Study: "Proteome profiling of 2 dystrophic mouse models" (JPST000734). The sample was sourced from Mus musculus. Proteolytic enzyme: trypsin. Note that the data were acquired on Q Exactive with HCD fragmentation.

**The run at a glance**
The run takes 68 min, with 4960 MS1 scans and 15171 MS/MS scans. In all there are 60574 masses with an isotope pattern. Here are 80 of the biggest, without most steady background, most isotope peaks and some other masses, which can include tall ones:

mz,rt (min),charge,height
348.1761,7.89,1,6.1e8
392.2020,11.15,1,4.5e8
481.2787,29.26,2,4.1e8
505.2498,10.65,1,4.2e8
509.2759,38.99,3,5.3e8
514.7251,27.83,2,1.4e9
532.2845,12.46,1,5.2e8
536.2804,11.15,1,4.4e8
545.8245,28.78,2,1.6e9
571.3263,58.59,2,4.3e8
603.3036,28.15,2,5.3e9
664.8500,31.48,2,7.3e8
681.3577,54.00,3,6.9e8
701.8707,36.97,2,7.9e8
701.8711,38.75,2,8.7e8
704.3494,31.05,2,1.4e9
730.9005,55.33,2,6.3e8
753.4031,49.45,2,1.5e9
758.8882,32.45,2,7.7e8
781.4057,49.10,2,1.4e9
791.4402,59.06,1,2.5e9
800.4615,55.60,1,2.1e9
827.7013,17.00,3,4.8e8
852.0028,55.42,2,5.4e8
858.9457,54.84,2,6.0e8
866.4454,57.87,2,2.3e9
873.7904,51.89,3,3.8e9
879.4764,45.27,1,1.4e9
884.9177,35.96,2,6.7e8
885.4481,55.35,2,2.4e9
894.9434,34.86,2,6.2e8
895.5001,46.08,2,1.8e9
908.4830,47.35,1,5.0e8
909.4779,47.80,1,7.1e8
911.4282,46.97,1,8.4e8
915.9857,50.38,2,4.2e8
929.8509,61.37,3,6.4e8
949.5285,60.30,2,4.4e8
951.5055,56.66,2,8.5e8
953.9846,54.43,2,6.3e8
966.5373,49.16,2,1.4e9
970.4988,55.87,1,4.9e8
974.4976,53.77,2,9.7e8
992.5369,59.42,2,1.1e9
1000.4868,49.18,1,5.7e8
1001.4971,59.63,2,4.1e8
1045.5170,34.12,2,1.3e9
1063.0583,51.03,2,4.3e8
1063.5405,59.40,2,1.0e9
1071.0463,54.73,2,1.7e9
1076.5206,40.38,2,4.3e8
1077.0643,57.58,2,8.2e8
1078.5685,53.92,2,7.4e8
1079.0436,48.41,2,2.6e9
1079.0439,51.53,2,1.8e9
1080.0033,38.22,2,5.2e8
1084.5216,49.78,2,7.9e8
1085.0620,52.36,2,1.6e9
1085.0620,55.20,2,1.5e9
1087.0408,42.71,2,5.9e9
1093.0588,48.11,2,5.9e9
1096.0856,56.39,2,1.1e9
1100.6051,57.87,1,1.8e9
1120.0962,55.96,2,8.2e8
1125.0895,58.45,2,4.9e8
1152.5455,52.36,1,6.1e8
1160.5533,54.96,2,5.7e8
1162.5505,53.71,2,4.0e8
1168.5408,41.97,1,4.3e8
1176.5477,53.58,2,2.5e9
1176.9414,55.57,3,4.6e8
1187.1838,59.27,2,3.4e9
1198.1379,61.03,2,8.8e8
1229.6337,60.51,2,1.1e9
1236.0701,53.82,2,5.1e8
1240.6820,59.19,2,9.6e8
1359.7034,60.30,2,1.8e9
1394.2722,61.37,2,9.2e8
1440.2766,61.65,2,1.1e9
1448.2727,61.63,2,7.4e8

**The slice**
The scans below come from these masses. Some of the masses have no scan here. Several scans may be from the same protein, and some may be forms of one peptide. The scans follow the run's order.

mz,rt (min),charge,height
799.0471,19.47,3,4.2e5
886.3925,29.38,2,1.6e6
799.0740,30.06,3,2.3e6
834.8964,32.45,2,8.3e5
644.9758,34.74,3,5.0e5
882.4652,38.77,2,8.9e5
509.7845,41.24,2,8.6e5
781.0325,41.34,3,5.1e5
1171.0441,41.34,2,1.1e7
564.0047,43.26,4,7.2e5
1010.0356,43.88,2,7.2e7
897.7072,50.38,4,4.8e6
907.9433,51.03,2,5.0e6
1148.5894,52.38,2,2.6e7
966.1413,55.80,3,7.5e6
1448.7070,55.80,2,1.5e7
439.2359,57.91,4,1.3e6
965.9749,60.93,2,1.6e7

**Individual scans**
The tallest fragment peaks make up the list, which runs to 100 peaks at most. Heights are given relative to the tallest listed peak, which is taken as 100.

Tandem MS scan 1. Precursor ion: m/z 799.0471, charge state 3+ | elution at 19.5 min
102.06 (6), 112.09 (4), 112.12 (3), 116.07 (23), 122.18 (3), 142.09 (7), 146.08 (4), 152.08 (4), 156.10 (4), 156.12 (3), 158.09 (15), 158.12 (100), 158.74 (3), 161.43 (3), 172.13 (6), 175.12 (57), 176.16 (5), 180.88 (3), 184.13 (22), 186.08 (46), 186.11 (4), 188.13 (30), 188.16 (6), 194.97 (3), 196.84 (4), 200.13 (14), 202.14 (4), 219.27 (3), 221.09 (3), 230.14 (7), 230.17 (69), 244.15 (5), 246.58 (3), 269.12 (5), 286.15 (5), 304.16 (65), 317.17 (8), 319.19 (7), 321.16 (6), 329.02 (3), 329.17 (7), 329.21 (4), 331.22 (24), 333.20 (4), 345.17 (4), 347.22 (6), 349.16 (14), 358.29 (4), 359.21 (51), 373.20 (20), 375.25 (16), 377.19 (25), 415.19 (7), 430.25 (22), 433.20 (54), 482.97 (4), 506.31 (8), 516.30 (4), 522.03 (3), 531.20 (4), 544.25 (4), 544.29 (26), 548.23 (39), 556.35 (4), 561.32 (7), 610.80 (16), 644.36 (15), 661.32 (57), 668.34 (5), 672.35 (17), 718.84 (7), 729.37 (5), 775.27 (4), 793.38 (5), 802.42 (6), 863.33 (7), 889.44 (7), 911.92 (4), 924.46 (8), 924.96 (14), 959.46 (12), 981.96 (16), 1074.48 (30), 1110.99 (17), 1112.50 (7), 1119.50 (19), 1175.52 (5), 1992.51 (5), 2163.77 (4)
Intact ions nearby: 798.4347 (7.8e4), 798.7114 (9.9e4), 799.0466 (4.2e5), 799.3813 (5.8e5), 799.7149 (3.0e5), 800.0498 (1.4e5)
Annotated peaks:
175.12,y(1) +R
304.16,y(2) +E
433.20,y(3) +E
548.23,y(4) +D
863.33,y(7) +AED
610.80,y(8)²⁺ +K[TMT6plex]
661.32,y(9)²⁺ +T
718.84,y(10)²⁺ +D
359.21,b(1) +[TMT6plex]-E
430.25,b(2) +A
544.29,b(3) +N
672.35,b(4) +Q
729.37,b(5) +G
959.46,b(7) +TE
1074.48,b(8) +D
802.42,b(11)²⁺ +TK[TMT6plex]A
924.46,b(13)²⁺ +ED
981.96,b(14)²⁺ +D
158.09,y(1)-NH3
286.15,y(2)-H2O
415.19,y(3)-H2O
531.20,y(4)-NH3
775.27,y(6)-NH3
331.22,a(1)
516.30,a(3)
644.36,a(4)
793.38,precursor-NH3³⁺
102.06,immonium E
112.09,immonium R-NH3
230.17,tag ion
924.96,b(13)²⁺ isotope
Best candidate: [TMT6plex]-EANQGTEDTK[TMT6plex]AEDDEER 99%

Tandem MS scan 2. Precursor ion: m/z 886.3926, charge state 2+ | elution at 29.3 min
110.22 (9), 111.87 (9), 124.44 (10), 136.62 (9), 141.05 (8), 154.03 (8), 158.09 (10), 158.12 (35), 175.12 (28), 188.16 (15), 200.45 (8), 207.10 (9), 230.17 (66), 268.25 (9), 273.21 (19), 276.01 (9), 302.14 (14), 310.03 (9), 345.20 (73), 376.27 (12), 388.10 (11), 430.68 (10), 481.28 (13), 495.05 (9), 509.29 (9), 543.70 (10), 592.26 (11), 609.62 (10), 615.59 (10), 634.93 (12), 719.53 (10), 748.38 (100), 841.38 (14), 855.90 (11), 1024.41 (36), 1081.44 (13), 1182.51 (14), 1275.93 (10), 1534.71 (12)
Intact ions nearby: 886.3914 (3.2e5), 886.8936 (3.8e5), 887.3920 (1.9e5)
Annotated peaks:
175.12,y(1) +R
748.38,y(7)
345.20,b(1) +[TMT6plex]-D
592.26,b(3) +SC[Carbamidomethyl]
1024.41,b(7)
1081.44,b(8) +G
158.09,y(1)-NH3
302.14,y(3)-NH3
230.17,tag ion
Best candidate: [TMT6plex]-DSC[Carbamidomethyl]TSEDGVLC[Carbamidomethyl]SGR 90%

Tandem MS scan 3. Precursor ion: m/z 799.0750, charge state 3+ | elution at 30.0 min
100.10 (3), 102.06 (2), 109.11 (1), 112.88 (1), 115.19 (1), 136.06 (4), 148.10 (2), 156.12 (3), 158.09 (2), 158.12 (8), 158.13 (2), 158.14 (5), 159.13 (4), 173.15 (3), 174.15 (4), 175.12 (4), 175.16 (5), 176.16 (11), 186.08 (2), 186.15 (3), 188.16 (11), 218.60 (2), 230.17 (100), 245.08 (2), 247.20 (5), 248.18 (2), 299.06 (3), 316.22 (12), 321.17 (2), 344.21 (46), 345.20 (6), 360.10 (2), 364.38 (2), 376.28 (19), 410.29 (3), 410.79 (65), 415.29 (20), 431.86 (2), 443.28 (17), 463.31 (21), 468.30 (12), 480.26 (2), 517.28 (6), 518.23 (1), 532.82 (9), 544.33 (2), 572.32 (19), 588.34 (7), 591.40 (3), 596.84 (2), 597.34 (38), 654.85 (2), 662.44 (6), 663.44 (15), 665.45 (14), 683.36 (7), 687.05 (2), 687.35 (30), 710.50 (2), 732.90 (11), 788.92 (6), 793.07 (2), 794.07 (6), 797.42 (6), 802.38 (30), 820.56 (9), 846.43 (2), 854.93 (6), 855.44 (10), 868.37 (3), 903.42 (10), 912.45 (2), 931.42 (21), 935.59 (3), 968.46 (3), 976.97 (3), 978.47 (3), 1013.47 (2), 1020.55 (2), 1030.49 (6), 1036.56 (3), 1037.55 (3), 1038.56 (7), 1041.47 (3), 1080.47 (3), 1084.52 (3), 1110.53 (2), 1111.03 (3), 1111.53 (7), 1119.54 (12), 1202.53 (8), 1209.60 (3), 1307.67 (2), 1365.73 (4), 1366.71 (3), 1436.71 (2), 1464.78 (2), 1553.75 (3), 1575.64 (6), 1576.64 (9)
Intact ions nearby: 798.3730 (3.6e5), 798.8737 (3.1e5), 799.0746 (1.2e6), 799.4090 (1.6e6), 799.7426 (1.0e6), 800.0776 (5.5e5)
Annotated peaks:
376.28,y(1) +K[TMT6plex]
463.31,y(2) +S
820.56,y(3) +K[TMT6plex]
410.79,y(3)²⁺
935.59,y(4) +D
468.30,y(4)²⁺
532.82,y(5)²⁺ +E
597.34,y(6)²⁺ +E
654.85,y(7)²⁺ +D
1365.73,y(8) +G
683.36,y(8)²⁺
1464.78,y(9) +V
732.90,y(9)²⁺
797.42,y(10)²⁺ +E
854.93,y(11)²⁺ +D
912.45,y(12)²⁺ +D
976.97,y(13)²⁺ +E
344.21,b(1) +[TMT6plex]-N
443.28,b(2) +V
572.32,b(3) +E
687.35,b(4) +D
802.38,b(5) +D
931.42,b(6) +E
1030.49,b(7) +V
1202.53,b(9) +GD
1575.64,b(12) +EED
588.34,y(6)-H2O²⁺
846.43,y(11)-NH3²⁺
968.46,y(13)-NH3²⁺
1013.47,b(7)-NH3
316.22,a(1)
415.29,a(2)
544.33,a(3)
903.42,a(6)
793.07,precursor-H2O³⁺
245.08,ED internal
360.10,EDD internal
102.06,immonium E
230.17,tag ion
855.44,y(11)²⁺ isotope
1576.64,b(12) isotope
Best candidate: [TMT6plex]-NVEDDEVGDEEDK[TMT6plex]SK[TMT6plex] 99%

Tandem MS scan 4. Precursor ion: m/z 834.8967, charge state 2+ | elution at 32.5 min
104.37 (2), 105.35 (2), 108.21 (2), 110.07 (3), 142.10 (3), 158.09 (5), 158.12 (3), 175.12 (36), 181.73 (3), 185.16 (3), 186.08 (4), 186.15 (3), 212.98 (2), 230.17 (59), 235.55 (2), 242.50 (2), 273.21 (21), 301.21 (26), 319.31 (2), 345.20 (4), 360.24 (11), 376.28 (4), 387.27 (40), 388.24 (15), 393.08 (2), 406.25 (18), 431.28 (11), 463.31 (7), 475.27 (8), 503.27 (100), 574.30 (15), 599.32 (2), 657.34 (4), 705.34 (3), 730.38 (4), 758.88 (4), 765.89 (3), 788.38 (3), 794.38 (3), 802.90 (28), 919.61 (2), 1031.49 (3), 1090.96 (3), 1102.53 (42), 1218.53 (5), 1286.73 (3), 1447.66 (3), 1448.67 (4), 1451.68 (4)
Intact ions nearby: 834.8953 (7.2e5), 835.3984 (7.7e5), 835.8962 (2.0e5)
Annotated peaks:
175.12,y(1) +R
387.27,y(3) +LV
730.38,y(6) +NND
301.21,b(1) +[TMT6plex]-A
388.24,b(2) +S
503.27,b(3) +N[Deamidated]
574.30,b(4) +A
705.34,b(5) +M
158.09,y(1)-NH3
599.32,y(5)-NH3
1031.49,y(9)-CH4SO
1102.53,y(10)-CH4SO
788.38,b(6)-CH4SO
1218.53,b(10)-CH4SO
273.21,a(1)
360.24,a(2)
475.27,a(3)
802.90,precursor-CH4SO²⁺
230.17,tag ion
Best candidate: [TMT6plex]-ASN[Deamidated]AMM[Oxidation]SNNDLVR 95%; or [TMT6plex]-ASN[Deamidated]AM[Oxidation]MSNNDLVR 5%

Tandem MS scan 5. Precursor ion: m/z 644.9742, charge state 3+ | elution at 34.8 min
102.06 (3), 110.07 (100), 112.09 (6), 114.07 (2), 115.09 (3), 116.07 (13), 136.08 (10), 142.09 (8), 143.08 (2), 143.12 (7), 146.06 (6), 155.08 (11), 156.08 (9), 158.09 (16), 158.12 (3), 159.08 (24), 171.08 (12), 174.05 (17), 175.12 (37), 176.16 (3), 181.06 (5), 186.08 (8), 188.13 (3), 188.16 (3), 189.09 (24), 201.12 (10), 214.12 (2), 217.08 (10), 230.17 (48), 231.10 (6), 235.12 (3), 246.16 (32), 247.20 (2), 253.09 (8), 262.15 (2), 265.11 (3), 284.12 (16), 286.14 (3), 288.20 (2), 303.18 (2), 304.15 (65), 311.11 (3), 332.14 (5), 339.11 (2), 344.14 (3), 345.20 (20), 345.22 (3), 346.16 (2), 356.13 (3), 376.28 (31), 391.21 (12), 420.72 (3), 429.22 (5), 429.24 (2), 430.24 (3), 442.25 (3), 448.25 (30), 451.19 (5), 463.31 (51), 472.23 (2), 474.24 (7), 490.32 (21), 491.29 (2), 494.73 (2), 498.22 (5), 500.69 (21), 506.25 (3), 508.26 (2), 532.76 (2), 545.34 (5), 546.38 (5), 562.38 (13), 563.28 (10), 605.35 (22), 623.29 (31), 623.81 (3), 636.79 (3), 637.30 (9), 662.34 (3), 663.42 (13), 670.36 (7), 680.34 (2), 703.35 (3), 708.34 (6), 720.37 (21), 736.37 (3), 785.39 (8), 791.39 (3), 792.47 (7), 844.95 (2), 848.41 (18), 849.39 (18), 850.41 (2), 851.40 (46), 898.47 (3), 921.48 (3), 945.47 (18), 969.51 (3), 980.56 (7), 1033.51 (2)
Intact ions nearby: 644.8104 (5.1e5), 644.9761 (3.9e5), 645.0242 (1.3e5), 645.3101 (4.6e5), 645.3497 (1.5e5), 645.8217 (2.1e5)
Annotated peaks:
175.12,y(1) +R
262.15,y(2) +S
448.25,y(4) +SV
563.28,y(5) +D
662.34,y(6) +V
791.39,y(7) +E
848.41,y(8) +G
945.47,y(9) +P
345.20,b(1) +[TMT6plex]-D
508.26,b(2) +Y
623.29,b(3) +D
736.37,b(4) +L
851.40,b(5) +D
494.73,b(6)²⁺ +H
158.09,y(1)-NH3
430.24,y(4)-H2O
532.76,y(10)-H2O²⁺
284.12,PGE internal
286.14,GEV internal
344.14,DLD internal
498.22,PGEVD internal
102.06,immonium E
110.07,immonium H
112.09,immonium R-NH3
136.08,immonium Y
230.17,tag ion
Best candidate: [TMT6plex]-DYDLDHPGEVDSVSR 99%

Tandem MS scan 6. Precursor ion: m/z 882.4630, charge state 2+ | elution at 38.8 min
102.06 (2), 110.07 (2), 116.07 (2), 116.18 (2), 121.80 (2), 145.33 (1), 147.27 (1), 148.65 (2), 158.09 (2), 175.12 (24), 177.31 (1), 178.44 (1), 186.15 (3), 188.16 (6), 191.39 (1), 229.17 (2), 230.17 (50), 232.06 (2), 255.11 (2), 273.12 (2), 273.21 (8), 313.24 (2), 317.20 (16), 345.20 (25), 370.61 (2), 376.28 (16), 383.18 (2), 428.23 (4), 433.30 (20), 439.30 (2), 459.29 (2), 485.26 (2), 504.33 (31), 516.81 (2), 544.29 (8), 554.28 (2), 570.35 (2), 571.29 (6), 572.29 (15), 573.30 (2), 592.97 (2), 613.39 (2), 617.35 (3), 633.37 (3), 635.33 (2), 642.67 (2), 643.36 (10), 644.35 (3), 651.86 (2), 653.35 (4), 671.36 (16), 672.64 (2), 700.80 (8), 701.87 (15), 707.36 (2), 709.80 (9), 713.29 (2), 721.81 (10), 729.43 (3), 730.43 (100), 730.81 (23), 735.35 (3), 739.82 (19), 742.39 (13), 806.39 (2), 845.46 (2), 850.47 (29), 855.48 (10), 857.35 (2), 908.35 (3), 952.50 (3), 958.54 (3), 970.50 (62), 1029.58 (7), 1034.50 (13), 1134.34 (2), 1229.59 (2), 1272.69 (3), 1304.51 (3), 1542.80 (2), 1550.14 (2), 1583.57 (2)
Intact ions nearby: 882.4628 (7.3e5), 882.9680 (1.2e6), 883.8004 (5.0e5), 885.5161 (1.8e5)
Annotated peaks:
376.28,y(1) +K[TMT6plex]
433.30,y(2) +G
504.33,y(3) +A
633.37,y(4) +E
730.43,y(5) +P
845.46,y(6) +D
958.54,y(7) +L
1029.58,y(8) +A
1272.69,y(11) +GSV
345.20,b(1) +[TMT6plex]-D
735.35,b(5)
806.39,b(6) +A
1034.50,b(8) +LD
428.23,b(2)-CH4SO
485.26,b(3)-CH4SO
572.29,b(4)-CH4SO
671.36,b(5)-CH4SO
742.39,b(6)-CH4SO
855.48,b(7)-CH4SO
970.50,b(8)-CH4SO
317.20,a(1)
707.36,a(5)
850.47,precursor-CH4SO²⁺
102.06,immonium E
230.17,tag ion
Best candidate: [TMT6plex]-DM[Oxidation]GSVALDPEAGK[TMT6plex] 99%

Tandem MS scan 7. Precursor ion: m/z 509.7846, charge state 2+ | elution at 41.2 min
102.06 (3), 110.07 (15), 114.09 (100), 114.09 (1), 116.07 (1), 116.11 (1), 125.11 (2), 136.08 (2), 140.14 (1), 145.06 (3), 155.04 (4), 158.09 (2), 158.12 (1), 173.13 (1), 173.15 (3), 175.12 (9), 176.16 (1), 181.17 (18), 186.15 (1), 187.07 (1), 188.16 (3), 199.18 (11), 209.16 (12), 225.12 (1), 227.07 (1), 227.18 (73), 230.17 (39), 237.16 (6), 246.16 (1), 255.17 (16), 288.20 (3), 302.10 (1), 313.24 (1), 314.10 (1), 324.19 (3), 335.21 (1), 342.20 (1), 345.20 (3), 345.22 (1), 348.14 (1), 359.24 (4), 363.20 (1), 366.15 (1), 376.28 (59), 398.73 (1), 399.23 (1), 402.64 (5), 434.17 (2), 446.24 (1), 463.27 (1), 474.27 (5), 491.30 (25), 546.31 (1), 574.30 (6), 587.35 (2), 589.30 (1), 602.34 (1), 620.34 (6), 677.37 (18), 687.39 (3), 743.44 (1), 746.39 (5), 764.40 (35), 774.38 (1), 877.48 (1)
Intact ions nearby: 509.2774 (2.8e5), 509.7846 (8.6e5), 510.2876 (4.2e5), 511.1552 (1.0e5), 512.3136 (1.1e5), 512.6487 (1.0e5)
Annotated peaks:
376.28,y(1) +K[TMT6plex]
491.30,y(2) +D
620.34,y(3) +E
677.37,y(4) +G
764.40,y(5) +S
877.48,y(6) +L
255.17,b(2) +[Acetyl]-VL
342.20,b(3) +S
602.34,y(3)-H2O
746.39,y(5)-H2O
237.16,b(2)-H2O
324.19,b(3)-H2O
114.09,a(1)
227.18,a(2)
145.06,SG internal
187.07,GE internal
302.10,GED internal
102.06,immonium E
230.17,tag ion
Best candidate: [Acetyl]-VLSGEDK[TMT6plex] 99%

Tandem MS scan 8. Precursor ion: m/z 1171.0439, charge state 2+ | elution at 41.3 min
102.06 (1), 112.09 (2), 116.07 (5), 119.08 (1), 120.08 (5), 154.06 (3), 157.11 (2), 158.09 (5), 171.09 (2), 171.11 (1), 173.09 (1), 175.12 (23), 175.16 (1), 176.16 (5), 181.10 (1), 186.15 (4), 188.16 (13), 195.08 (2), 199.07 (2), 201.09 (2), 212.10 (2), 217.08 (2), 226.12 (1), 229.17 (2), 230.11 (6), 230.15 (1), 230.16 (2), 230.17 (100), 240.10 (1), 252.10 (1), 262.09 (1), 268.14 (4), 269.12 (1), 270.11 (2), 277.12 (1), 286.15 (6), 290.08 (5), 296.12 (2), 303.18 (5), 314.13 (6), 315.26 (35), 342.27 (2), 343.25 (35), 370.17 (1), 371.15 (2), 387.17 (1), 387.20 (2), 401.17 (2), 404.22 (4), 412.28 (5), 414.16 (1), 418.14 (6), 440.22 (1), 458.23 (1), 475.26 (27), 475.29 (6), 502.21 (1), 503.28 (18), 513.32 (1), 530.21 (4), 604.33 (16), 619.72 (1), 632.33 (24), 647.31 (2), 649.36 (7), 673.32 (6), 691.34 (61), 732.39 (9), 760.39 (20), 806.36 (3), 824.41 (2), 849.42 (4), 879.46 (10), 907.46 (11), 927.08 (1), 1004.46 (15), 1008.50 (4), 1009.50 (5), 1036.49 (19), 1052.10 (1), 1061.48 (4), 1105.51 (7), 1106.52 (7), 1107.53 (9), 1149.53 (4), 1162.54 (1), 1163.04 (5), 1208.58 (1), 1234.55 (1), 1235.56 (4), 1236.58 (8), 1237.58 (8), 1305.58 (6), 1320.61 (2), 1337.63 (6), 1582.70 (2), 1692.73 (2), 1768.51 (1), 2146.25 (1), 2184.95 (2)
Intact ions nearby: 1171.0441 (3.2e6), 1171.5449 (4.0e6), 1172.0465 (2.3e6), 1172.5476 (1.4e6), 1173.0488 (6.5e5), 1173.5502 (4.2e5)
Annotated peaks:
175.12,y(1) +R
303.18,y(2) +Q
404.22,y(3) +T
475.26,y(4) +A
691.34,y(6) +SE
806.36,y(7) +D
1004.46,y(9) +PT
1105.51,y(10) +T
1234.55,y(11) +E
1305.58,y(12) +A
343.25,b(1) +[TMT6plex]-I
503.28,b(2) +C[Carbamidomethyl]
632.33,b(3) +E
760.39,b(4) +Q
907.46,b(5) +F
1036.49,b(6) +E
1107.53,b(7) +A
1236.58,b(8) +E
1337.63,b(9) +T
157.11,y(1)-H2O
158.09,y(1)-NH3
286.15,y(2)-NH3
387.20,y(3)-NH3
458.23,y(4)-NH3
673.32,y(6)-H2O
1692.73,y(15)-NH3
315.26,a(1)
475.29,a(2)
604.33,a(3)
732.39,a(4)
879.46,a(5)
1008.50,a(6)
1208.58,a(8)
173.09,AT internal
199.07,TD-H2O internal
201.09,EA internal
212.10,TQ-H2O internal
217.08,TD internal
230.11,TQ internal
262.09,C[Carbamidomethyl]E-CO internal
277.12,FE internal
290.08,C[Carbamidomethyl]E internal
296.12,PTD-H2O internal
314.13,PTD internal
401.17,PTDS internal
418.14,C[Carbamidomethyl]EQ internal
530.21,PTDSE internal
102.06,immonium E
112.09,immonium R-NH3
120.08,immonium F
230.17,tag ion
1009.50,a(6) isotope
1106.52,y(10) isotope
1237.58,b(8) isotope
Best candidate: [TMT6plex]-IC[Carbamidomethyl]EQFEAETPTDSEATQR 99%

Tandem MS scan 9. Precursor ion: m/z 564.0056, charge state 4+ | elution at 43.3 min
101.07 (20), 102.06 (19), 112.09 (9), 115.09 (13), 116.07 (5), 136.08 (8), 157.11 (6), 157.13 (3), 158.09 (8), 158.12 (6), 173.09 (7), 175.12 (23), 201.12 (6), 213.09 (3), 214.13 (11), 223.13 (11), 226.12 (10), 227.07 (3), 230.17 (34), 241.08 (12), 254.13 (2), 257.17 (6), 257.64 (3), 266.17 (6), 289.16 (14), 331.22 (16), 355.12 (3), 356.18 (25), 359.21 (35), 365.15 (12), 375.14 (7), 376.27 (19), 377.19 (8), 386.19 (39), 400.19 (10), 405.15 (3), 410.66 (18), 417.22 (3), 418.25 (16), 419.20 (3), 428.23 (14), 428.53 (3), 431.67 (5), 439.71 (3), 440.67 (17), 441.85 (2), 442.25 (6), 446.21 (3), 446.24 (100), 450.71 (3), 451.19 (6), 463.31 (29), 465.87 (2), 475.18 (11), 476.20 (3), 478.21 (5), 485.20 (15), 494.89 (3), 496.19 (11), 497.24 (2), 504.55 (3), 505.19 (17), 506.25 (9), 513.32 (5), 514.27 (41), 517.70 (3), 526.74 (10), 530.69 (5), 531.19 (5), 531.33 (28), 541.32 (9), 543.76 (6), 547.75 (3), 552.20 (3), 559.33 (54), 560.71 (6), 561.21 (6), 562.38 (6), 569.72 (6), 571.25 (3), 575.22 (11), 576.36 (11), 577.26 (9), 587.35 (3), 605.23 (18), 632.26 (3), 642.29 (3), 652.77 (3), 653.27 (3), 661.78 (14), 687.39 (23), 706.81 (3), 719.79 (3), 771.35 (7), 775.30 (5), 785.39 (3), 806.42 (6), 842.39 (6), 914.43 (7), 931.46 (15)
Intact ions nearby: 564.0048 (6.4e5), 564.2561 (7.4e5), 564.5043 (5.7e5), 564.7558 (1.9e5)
Annotated peaks:
175.12,y(1) +R
289.16,y(3) +GG
417.22,y(4) +Q
514.27,y(5) +P
257.64,y(5)²⁺
771.35,y(7) +PC[Carbamidomethyl]
842.39,y(8) +A
505.19,y(9)²⁺ +E[Cation:Ca]
569.72,y(10)²⁺ +E
605.23,y(11)²⁺ +A
661.78,y(12)²⁺ +L
359.21,b(1) +[TMT6plex]-E
446.24,b(2) +S
559.33,b(3) +I
687.39,b(4) +Q
931.46,b(6) +ED
157.11,y(1)-H2O
158.09,y(1)-NH3
214.13,y(2)-H2O
400.19,y(4)-NH3
497.24,y(5)-NH3
496.19,y(9)-H2O²⁺
560.71,y(10)-H2O²⁺
561.21,y(10)-NH3²⁺
652.77,y(12)-H2O²⁺
653.27,y(12)-NH3²⁺
775.30,y(14)-NH3²⁺
428.23,b(2)-H2O
541.32,b(3)-H2O
914.43,b(6)-NH3
331.22,a(1)
418.25,a(2)
531.33,a(3)
201.12,SI internal
226.12,PQ internal
101.07,immonium Q
102.06,immonium E
112.09,immonium R-NH3
230.17,tag ion
Best candidate: [TMT6plex]-ESIQEDLAEEAPC[Carbamidomethyl]PQGGR and a calcium ion in place of two protons (+37.947 Da), position not fixed by the fragments 90%

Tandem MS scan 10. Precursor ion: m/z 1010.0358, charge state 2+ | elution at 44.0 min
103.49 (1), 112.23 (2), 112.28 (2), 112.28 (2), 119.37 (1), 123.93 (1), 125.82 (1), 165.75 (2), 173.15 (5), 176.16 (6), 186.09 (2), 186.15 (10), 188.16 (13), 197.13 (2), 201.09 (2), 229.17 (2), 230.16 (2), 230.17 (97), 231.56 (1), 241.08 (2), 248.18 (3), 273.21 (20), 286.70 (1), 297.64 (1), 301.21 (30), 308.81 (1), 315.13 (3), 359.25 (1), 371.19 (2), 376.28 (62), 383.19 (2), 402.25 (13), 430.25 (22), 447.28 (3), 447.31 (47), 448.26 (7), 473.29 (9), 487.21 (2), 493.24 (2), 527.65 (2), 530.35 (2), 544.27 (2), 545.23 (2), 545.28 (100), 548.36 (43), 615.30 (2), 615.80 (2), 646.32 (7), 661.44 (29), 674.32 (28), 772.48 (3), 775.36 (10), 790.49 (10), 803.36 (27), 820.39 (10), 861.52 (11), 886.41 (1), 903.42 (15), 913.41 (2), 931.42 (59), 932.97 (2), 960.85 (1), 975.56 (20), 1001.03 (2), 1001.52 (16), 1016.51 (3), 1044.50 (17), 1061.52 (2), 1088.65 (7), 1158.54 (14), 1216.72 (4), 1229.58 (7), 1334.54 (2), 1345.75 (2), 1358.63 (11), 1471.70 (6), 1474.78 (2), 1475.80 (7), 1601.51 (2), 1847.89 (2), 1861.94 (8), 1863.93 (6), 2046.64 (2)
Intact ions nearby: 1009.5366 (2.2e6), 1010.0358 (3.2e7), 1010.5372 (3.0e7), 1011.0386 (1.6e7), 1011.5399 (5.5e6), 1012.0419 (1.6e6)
Annotated peaks: -
Best candidate: no confident match

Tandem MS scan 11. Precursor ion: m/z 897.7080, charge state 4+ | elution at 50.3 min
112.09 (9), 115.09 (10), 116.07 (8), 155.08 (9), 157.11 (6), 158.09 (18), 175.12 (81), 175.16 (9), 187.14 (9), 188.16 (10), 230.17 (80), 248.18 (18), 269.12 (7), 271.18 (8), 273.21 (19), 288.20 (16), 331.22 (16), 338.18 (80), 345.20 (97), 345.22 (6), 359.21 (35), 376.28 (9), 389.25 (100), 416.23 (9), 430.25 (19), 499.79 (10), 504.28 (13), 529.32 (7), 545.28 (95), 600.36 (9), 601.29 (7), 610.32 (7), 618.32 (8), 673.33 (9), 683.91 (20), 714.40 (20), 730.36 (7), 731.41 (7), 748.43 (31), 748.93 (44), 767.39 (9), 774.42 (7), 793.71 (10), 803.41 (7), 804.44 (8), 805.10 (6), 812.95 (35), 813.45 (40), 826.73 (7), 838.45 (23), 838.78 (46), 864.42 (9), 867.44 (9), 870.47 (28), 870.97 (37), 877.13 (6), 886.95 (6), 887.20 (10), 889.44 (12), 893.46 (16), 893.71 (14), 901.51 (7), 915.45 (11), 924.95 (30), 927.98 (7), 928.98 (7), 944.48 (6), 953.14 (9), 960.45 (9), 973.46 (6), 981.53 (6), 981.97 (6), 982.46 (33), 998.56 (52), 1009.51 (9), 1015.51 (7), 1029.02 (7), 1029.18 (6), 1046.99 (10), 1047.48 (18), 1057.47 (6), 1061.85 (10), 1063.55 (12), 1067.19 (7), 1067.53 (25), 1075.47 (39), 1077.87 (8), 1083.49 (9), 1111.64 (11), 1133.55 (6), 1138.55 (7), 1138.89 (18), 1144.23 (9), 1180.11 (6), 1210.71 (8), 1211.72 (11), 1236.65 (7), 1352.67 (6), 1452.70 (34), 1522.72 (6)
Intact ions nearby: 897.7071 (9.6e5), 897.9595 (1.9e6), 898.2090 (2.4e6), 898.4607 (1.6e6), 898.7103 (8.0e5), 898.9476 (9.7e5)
Relative to scan 1, this peptide measures about 1192.68 Da heavier. Recurring here: that scan's b(1), b(2) and y(1).
Annotated peaks:
175.12,y(1) +R
288.20,y(2) +L
389.25,y(3) +T
504.28,y(4) +D
618.32,y(5) +N
731.41,y(6) +L
901.51,y(8) +GI
998.56,y(9) +P
499.79,y(9)²⁺
1111.64,y(10) +L
1210.71,y(11) +V
683.91,y(12)²⁺ +R
748.43,y(13)²⁺ +E
812.95,y(14)²⁺ +E
870.47,y(15)²⁺ +D
927.98,y(16)²⁺ +D
838.45,y(20)³⁺
359.21,b(1) +[TMT6plex]-E
430.25,b(2) +A
545.28,b(3) +N[Deamidated]
673.33,b(4) +Q
730.36,b(5) +G
960.45,b(7) +TE
1075.47,b(8) +D
767.39,b(10)²⁺ +TK[TMT6plex]
867.44,b(12)²⁺ +AE
924.95,b(13)²⁺ +D
982.46,b(14)²⁺ +D
1046.99,b(15)²⁺ +E
915.45,b(21)³⁺
953.14,b(22)³⁺ +I
1067.19,b(25)³⁺ +LND
157.11,y(1)-H2O
158.09,y(1)-NH3
271.18,y(2)-NH3
601.29,y(5)-NH3
981.53,y(9)-NH3
804.44,y(14)-NH3²⁺
1057.47,b(8)-H2O
973.46,b(14)-H2O²⁺
331.22,a(1)
1047.48,a(8)
893.46,precursor-NH3⁴⁺
155.08,PG internal
610.32,PGILND internal
112.09,immonium R-NH3
230.17,tag ion
748.93,y(13)²⁺ isotope
813.45,y(14)²⁺ isotope
838.78,y(20)³⁺ isotope
870.97,y(15)²⁺ isotope
893.71,precursor-NH3⁴⁺ isotope
1067.53,b(25)³⁺ isotope
1211.72,y(11) isotope
Best candidate: [TMT6plex]-EAN[Deamidated]QGTEDTK[TMT6plex]AEDDEERVLPGILNDTLR 99%

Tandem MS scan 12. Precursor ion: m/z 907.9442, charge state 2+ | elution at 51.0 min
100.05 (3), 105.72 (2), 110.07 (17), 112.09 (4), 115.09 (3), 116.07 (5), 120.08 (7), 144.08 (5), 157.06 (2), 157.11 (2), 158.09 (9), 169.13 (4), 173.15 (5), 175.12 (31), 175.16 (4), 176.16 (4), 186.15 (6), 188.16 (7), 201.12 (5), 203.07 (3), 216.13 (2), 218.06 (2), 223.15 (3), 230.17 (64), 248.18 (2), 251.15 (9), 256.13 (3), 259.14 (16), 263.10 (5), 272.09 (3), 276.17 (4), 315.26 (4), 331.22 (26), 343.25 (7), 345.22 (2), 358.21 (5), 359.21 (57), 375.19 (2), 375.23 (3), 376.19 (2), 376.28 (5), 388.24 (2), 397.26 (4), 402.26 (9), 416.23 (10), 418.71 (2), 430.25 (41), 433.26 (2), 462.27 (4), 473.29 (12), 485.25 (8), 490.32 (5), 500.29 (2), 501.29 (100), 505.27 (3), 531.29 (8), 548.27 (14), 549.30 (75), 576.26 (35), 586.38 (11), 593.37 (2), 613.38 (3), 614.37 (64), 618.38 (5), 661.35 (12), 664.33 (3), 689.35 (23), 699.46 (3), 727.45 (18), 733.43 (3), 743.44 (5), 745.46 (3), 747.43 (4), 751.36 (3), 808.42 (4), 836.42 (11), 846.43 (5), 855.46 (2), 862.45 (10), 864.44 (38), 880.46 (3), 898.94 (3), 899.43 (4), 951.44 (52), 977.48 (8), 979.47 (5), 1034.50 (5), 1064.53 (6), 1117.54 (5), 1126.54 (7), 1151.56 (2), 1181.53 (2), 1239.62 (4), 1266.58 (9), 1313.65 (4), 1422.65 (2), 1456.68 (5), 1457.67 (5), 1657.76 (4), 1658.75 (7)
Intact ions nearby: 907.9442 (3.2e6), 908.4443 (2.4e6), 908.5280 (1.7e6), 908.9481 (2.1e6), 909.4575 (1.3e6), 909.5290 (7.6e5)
Annotated peaks:
175.12,y(1) +R
276.17,y(2) +T
375.23,y(3) +V
462.27,y(4) +S
549.30,y(5) +S
664.33,y(6) +D
751.36,y(7) +S
376.19,y(7)²⁺
864.44,y(8) +L
979.47,y(9) +D
1126.54,y(10) +F
1239.62,y(11) +I
1456.68,y(13) +GC[Carbamidomethyl]
359.21,b(1) +[TMT6plex]-E
416.23,b(2) +G
576.26,b(3) +C[Carbamidomethyl]
689.35,b(4) +I
836.42,b(5) +F
951.44,b(6) +D
1064.53,b(7) +L
1151.56,b(8) +S
1266.58,b(9) +D
157.11,y(1)-H2O
158.09,y(1)-NH3
259.14,y(2)-NH3
358.21,y(3)-NH3
531.29,y(5)-H2O
846.43,y(8)-H2O
1422.65,b(11)-H2O
331.22,a(1)
388.24,a(2)
548.27,a(3)
661.35,a(4)
808.42,a(5)
898.94,precursor-H2O²⁺
899.43,precursor-NH3²⁺
201.12,LS internal
203.07,SD internal
218.06,GC[Carbamidomethyl] internal
263.10,FD internal
375.19,SSVT internal
112.09,immonium R-NH3
120.08,immonium F
230.17,tag ion
Best candidate: [TMT6plex]-EGC[Carbamidomethyl]IFDLSDSSVTR 99%

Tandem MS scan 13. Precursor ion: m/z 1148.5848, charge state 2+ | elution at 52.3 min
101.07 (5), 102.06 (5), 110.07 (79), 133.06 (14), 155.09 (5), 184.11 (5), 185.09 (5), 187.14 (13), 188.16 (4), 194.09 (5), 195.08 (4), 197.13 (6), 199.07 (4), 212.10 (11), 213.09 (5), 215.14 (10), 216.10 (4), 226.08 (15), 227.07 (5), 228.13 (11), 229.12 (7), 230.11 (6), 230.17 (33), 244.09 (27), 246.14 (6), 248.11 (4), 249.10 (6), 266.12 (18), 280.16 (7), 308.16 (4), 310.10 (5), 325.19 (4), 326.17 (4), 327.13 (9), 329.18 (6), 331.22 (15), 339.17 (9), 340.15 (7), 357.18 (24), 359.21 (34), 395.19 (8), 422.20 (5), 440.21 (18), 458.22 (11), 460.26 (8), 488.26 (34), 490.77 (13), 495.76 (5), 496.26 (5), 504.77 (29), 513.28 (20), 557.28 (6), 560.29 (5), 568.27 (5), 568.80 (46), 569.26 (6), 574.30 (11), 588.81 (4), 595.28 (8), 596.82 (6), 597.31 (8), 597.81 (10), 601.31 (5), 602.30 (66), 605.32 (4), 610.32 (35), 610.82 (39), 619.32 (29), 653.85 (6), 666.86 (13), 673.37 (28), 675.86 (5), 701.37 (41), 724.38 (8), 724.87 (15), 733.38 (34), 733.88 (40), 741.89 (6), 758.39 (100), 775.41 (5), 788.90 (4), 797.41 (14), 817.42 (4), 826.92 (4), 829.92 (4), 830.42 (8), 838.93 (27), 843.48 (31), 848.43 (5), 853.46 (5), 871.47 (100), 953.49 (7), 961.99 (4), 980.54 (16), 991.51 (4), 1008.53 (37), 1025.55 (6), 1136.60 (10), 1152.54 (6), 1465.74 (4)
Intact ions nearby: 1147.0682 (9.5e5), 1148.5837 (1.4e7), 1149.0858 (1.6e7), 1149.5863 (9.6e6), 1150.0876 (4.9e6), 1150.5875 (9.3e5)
Annotated peaks:
133.06,y(1) +N
246.14,y(2) +L
359.21,b(1) +[TMT6plex]-E
488.26,b(2) +E
602.30,b(3) +N
701.37,b(4) +V
758.39,b(5) +G
871.47,b(6) +L
1008.53,b(7) +H
1136.60,b(8) +Q
619.32,b(9)²⁺ +T
675.86,b(10)²⁺ +L
1465.74,b(11) +D
733.38,b(11)²⁺
797.41,b(12)²⁺ +Q
228.13,y(2)-H2O
229.12,y(2)-NH3
357.18,y(3)-H2O
853.46,b(6)-H2O
610.32,b(9)-H2O²⁺
666.86,b(10)-H2O²⁺
724.38,b(11)-H2O²⁺
724.87,b(11)-NH3²⁺
788.90,b(12)-NH3²⁺
838.93,b(13)-H2O²⁺
331.22,a(1)
460.26,a(2)
574.30,a(3)
673.37,a(4)
843.48,a(6)
980.54,a(7)
187.14,TL-CO internal
197.13,TL-H2O internal
212.10,QT-H2O internal
215.14,TL internal
216.10,EN-CO internal
226.08,EN-H2O internal
230.11,QT internal
244.09,EN internal
266.12,HQ internal
329.18,TLN internal
458.22,QTLD internal
101.07,immonium Q
102.06,immonium E
110.07,immonium H
230.17,tag ion
610.82,b(9)-H2O²⁺ isotope
733.88,b(11)²⁺ isotope
Best candidate: [TMT6plex]-EENVGLHQTLDQTLNELN 99%

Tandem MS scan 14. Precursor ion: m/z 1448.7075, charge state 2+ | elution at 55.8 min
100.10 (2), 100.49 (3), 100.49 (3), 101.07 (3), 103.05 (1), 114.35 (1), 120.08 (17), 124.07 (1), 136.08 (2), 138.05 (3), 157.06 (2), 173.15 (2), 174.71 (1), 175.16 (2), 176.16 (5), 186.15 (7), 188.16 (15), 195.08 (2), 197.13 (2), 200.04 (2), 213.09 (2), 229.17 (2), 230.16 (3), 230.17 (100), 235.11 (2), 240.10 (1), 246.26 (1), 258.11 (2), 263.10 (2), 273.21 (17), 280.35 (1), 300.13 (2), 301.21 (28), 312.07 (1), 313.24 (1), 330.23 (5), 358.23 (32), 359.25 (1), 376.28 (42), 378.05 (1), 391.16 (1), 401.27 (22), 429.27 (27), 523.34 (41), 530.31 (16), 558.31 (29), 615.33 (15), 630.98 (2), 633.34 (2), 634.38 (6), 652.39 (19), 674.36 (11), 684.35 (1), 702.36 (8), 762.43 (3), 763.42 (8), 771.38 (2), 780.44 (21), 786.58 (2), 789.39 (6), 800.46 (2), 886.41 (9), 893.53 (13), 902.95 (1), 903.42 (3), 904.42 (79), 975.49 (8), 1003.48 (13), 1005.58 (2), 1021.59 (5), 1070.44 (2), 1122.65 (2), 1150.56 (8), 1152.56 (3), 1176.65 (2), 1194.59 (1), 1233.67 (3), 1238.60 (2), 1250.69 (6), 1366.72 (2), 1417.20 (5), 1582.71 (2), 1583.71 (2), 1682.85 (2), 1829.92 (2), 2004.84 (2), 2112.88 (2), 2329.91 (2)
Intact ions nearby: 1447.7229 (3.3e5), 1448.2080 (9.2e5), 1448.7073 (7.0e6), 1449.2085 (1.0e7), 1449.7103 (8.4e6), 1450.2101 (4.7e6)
Annotated peaks:
376.28,y(1) +K[TMT6plex]
523.34,y(2) +F
652.39,y(3) +E
780.44,y(4) +Q
893.53,y(5) +I
1021.59,y(6) +Q
1250.69,y(8) +QT
301.21,b(1) +[TMT6plex]-A
358.23,b(2) +G
429.27,b(3) +A
558.31,b(4) +E
615.33,b(5) +G
702.36,b(6) +S
789.39,b(7) +S
904.42,b(8) +N[Deamidated]
1003.48,b(9) +V
1150.56,b(10) +F
359.25,y(1)-NH3
634.38,y(3)-H2O
762.43,y(4)-H2O
763.42,y(4)-NH3
1233.67,y(8)-NH3
1682.85,y(12)-CH4SO
1829.92,y(13)-CH4SO
684.35,b(6)-H2O
771.38,b(7)-H2O
886.41,b(8)-H2O
1582.71,b(14)-CH4SO
273.21,a(1)
330.23,a(2)
401.27,a(3)
530.31,a(4)
674.36,a(6)
975.49,a(9)
235.11,FS internal
240.10,QE-H2O internal
258.11,QE internal
263.10,FD internal
391.16,FDQ internal
101.07,immonium Q
120.08,immonium F
230.17,tag ion
1583.71,b(14)-CH4SO isotope
Best candidate: [TMT6plex]-AGAEGSSN[Deamidated]VFSM[Oxidation]FDQTQIQEFK[TMT6plex] 99%

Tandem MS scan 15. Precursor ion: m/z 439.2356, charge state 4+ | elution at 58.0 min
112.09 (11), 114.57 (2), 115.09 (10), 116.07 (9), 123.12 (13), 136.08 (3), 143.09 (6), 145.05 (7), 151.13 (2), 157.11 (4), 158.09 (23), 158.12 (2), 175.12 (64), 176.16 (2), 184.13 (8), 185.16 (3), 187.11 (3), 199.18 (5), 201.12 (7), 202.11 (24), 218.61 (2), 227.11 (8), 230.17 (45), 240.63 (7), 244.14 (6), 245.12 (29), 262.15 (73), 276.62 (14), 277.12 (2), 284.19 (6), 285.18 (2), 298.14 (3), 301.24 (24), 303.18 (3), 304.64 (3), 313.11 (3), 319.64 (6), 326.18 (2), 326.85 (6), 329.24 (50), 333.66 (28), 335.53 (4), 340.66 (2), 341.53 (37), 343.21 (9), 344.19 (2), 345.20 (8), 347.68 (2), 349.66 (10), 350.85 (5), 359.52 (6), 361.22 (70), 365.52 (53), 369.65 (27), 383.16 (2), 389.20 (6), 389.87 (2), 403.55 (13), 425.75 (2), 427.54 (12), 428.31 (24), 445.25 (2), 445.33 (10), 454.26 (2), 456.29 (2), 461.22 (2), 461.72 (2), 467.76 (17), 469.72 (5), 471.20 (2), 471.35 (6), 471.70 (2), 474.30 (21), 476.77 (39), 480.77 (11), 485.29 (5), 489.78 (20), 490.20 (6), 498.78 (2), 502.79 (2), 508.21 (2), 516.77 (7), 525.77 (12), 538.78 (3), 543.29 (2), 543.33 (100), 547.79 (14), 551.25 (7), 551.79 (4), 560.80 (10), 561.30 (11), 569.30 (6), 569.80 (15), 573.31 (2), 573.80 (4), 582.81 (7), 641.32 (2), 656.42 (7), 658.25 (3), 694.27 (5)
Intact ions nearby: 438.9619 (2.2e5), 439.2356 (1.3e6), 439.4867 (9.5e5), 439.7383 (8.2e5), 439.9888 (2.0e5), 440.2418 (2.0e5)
Annotated peaks:
175.12,y(1) +R
262.15,y(2) +S
361.22,y(3) +V
474.30,y(4) +I
349.66,y(6)²⁺ +AD[Cation:Ca]
329.24,b(1) +[TMT6plex]-V
428.31,b(2) +V
543.33,b(3) +D
656.42,b(4) +L
157.11,y(1)-H2O
158.09,y(1)-NH3
244.14,y(2)-H2O
245.12,y(2)-NH3
343.21,y(3)-H2O
344.19,y(3)-NH3
456.29,y(4)-H2O
340.66,y(6)-H2O²⁺
301.24,a(1)
187.11,VS internal
112.09,immonium R-NH3
230.17,tag ion
Best candidate: [TMT6plex]-VVDLLATDADIVSR plus a calcium ion in place of two protons (+37.947 Da), site not determined 90%

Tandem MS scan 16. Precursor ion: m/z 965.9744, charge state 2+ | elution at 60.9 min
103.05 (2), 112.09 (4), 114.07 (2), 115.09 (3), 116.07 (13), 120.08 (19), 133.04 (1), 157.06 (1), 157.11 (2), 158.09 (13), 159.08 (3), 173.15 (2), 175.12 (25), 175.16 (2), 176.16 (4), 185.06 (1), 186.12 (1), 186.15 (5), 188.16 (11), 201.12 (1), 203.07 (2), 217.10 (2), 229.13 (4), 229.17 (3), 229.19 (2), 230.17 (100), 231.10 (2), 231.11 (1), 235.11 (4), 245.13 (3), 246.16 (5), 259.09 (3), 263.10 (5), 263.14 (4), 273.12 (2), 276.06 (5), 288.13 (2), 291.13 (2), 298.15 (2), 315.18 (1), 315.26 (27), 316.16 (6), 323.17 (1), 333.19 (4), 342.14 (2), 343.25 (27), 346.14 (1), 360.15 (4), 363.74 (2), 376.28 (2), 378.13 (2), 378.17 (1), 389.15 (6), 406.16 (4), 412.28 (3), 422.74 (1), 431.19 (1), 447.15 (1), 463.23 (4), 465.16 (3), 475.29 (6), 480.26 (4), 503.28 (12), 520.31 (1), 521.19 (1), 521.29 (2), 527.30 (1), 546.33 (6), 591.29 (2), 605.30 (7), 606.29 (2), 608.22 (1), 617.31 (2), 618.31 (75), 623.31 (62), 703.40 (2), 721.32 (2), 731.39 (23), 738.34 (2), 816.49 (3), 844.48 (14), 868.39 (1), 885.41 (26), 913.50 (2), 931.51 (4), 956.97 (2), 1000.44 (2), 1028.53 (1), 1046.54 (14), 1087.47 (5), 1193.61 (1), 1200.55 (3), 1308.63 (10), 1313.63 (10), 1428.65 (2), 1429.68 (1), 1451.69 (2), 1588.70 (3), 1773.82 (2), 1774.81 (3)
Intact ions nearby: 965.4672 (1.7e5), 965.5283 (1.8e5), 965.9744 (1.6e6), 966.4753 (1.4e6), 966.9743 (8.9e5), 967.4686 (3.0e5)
Annotated peaks:
175.12,y(1) +R
246.16,y(2) +A
333.19,y(3) +S
480.26,y(4) +F
623.31,y(5) +E[Methyl]
738.34,y(6) +D
885.41,y(7) +F
1000.44,y(8) +D
1087.47,y(9) +S
1200.55,y(10) +L
1313.63,y(11) +L
1428.65,y(12) +D
1588.70,y(13) +C[Carbamidomethyl]
343.25,b(1) +[TMT6plex]-I
503.28,b(2) +C[Carbamidomethyl]
618.31,b(3) +D
731.39,b(4) +L
844.48,b(5) +L
931.51,b(6) +S
1046.54,b(7) +D
1193.61,b(8) +F
1308.63,b(9) +D
1451.69,b(10) +E[Methyl]
157.11,y(1)-H2O
158.09,y(1)-NH3
229.13,y(2)-NH3
315.18,y(3)-H2O
316.16,y(3)-NH3
463.23,y(4)-NH3
605.30,y(5)-H2O
606.29,y(5)-NH3
721.32,y(6)-NH3
913.50,b(6)-H2O
1028.53,b(7)-H2O
315.26,a(1)
475.29,a(2)
703.40,a(4)
816.49,a(5)
956.97,precursor-H2O²⁺
159.08,SA internal
185.06,SD-H2O internal
201.12,LS internal
203.07,SD internal
217.10,FS-H2O internal
231.10,DE[Methyl]-CO internal
235.11,FS internal
259.09,DE[Methyl] internal
263.10,DF internal
263.14,E[Methyl]F-CO internal
273.12,E[Methyl]F-H2O internal
276.06,C[Carbamidomethyl]D internal
291.13,E[Methyl]F internal
360.15,E[Methyl]FS-H2O internal
378.13,DFD internal
378.17,E[Methyl]FS internal
389.15,C[Carbamidomethyl]DL internal
406.16,FDE[Methyl] internal
465.16,SDFD internal
521.19,DFDE[Methyl] internal
112.09,immonium R-NH3
120.08,immonium F
133.04,immonium C(cam)
230.17,tag ion
Best candidate: [TMT6plex]-IC[Carbamidomethyl]DLLSDFDE[Methyl]FSAR 90%

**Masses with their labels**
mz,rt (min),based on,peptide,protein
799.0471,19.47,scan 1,[TMT6plex]-EANQGTEDTK[TMT6plex]AEDDEER,Klhl40
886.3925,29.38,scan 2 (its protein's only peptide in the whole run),[TMT6plex]-DSC[Carbamidomethyl]TSEDGVLC[Carbamidomethyl]SGR,Itgb6 (rests on one peptide)
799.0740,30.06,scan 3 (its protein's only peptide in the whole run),[TMT6plex]-NVEDDEVGDEEDK[TMT6plex]SK[TMT6plex],Bltp2 (rests on one peptide)
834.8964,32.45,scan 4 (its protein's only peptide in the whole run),[TMT6plex]-ASN[Deamidated]AMM[Oxidation]SNNDLVR (site uncertain),Tmod1 (rests on one peptide)
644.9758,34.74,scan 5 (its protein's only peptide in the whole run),[TMT6plex]-DYDLDHPGEVDSVSR,Sugp2 (rests on one peptide)
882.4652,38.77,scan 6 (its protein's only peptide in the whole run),[TMT6plex]-DM[Oxidation]GSVALDPEAGK[TMT6plex],Gpn1 (rests on one peptide)
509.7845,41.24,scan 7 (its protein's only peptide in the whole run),[Acetyl]-VLSGEDK[TMT6plex],Hba (or a close relative) (rests on one peptide)
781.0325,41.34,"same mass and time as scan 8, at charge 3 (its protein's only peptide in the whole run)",[TMT6plex]-IC[Carbamidomethyl]EQFEAETPTDSEATQR,Pex19 (rests on one peptide)
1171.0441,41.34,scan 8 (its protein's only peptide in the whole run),[TMT6plex]-IC[Carbamidomethyl]EQFEAETPTDSEATQR,Pex19 (rests on one peptide)
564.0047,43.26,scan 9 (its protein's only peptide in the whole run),[TMT6plex]-ESIQEDLAEEAPC[Carbamidomethyl]PQGGR with a calcium ion in place of two protons (+37.947 Da) (unlocalised),Inppl1 (rests on one peptide)
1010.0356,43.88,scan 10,unlabelled,-
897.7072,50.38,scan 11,[TMT6plex]-EAN[Deamidated]QGTEDTK[TMT6plex]AEDDEERVLPGILNDTLR,Klhl40
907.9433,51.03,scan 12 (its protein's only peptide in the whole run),[TMT6plex]-EGC[Carbamidomethyl]IFDLSDSSVTR,Ntmt2 (rests on one peptide)
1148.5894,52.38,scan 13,[TMT6plex]-EENVGLHQTLDQTLNELN,Tpm4
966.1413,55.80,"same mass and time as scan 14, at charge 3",[TMT6plex]-AGAEGSSN[Deamidated]VFSM[Oxidation]FDQTQIQEFK[TMT6plex],Myl11
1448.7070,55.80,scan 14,[TMT6plex]-AGAEGSSN[Deamidated]VFSM[Oxidation]FDQTQIQEFK[TMT6plex],Myl11
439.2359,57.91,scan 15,[TMT6plex]-VVDLLATDADIVSR with a calcium ion in place of two protons (+37.947 Da) (unlocalised),Adss1
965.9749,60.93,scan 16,[TMT6plex]-IC[Carbamidomethyl]DLLSDFDE[Methyl]FSAR,Adss1

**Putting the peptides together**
- Scans 1 and 11: 2 peptides of Kelch-like protein 40 (Klhl40, Q9D783). These scans cover residues 284-311 of its 621 residues.
- Scans 15 and 16: 2 peptides of Adenylosuccinate synthetase isozyme 1 (Adss1, P28650). These scans cover residues 49-62 and 182-195 of its 457 residues.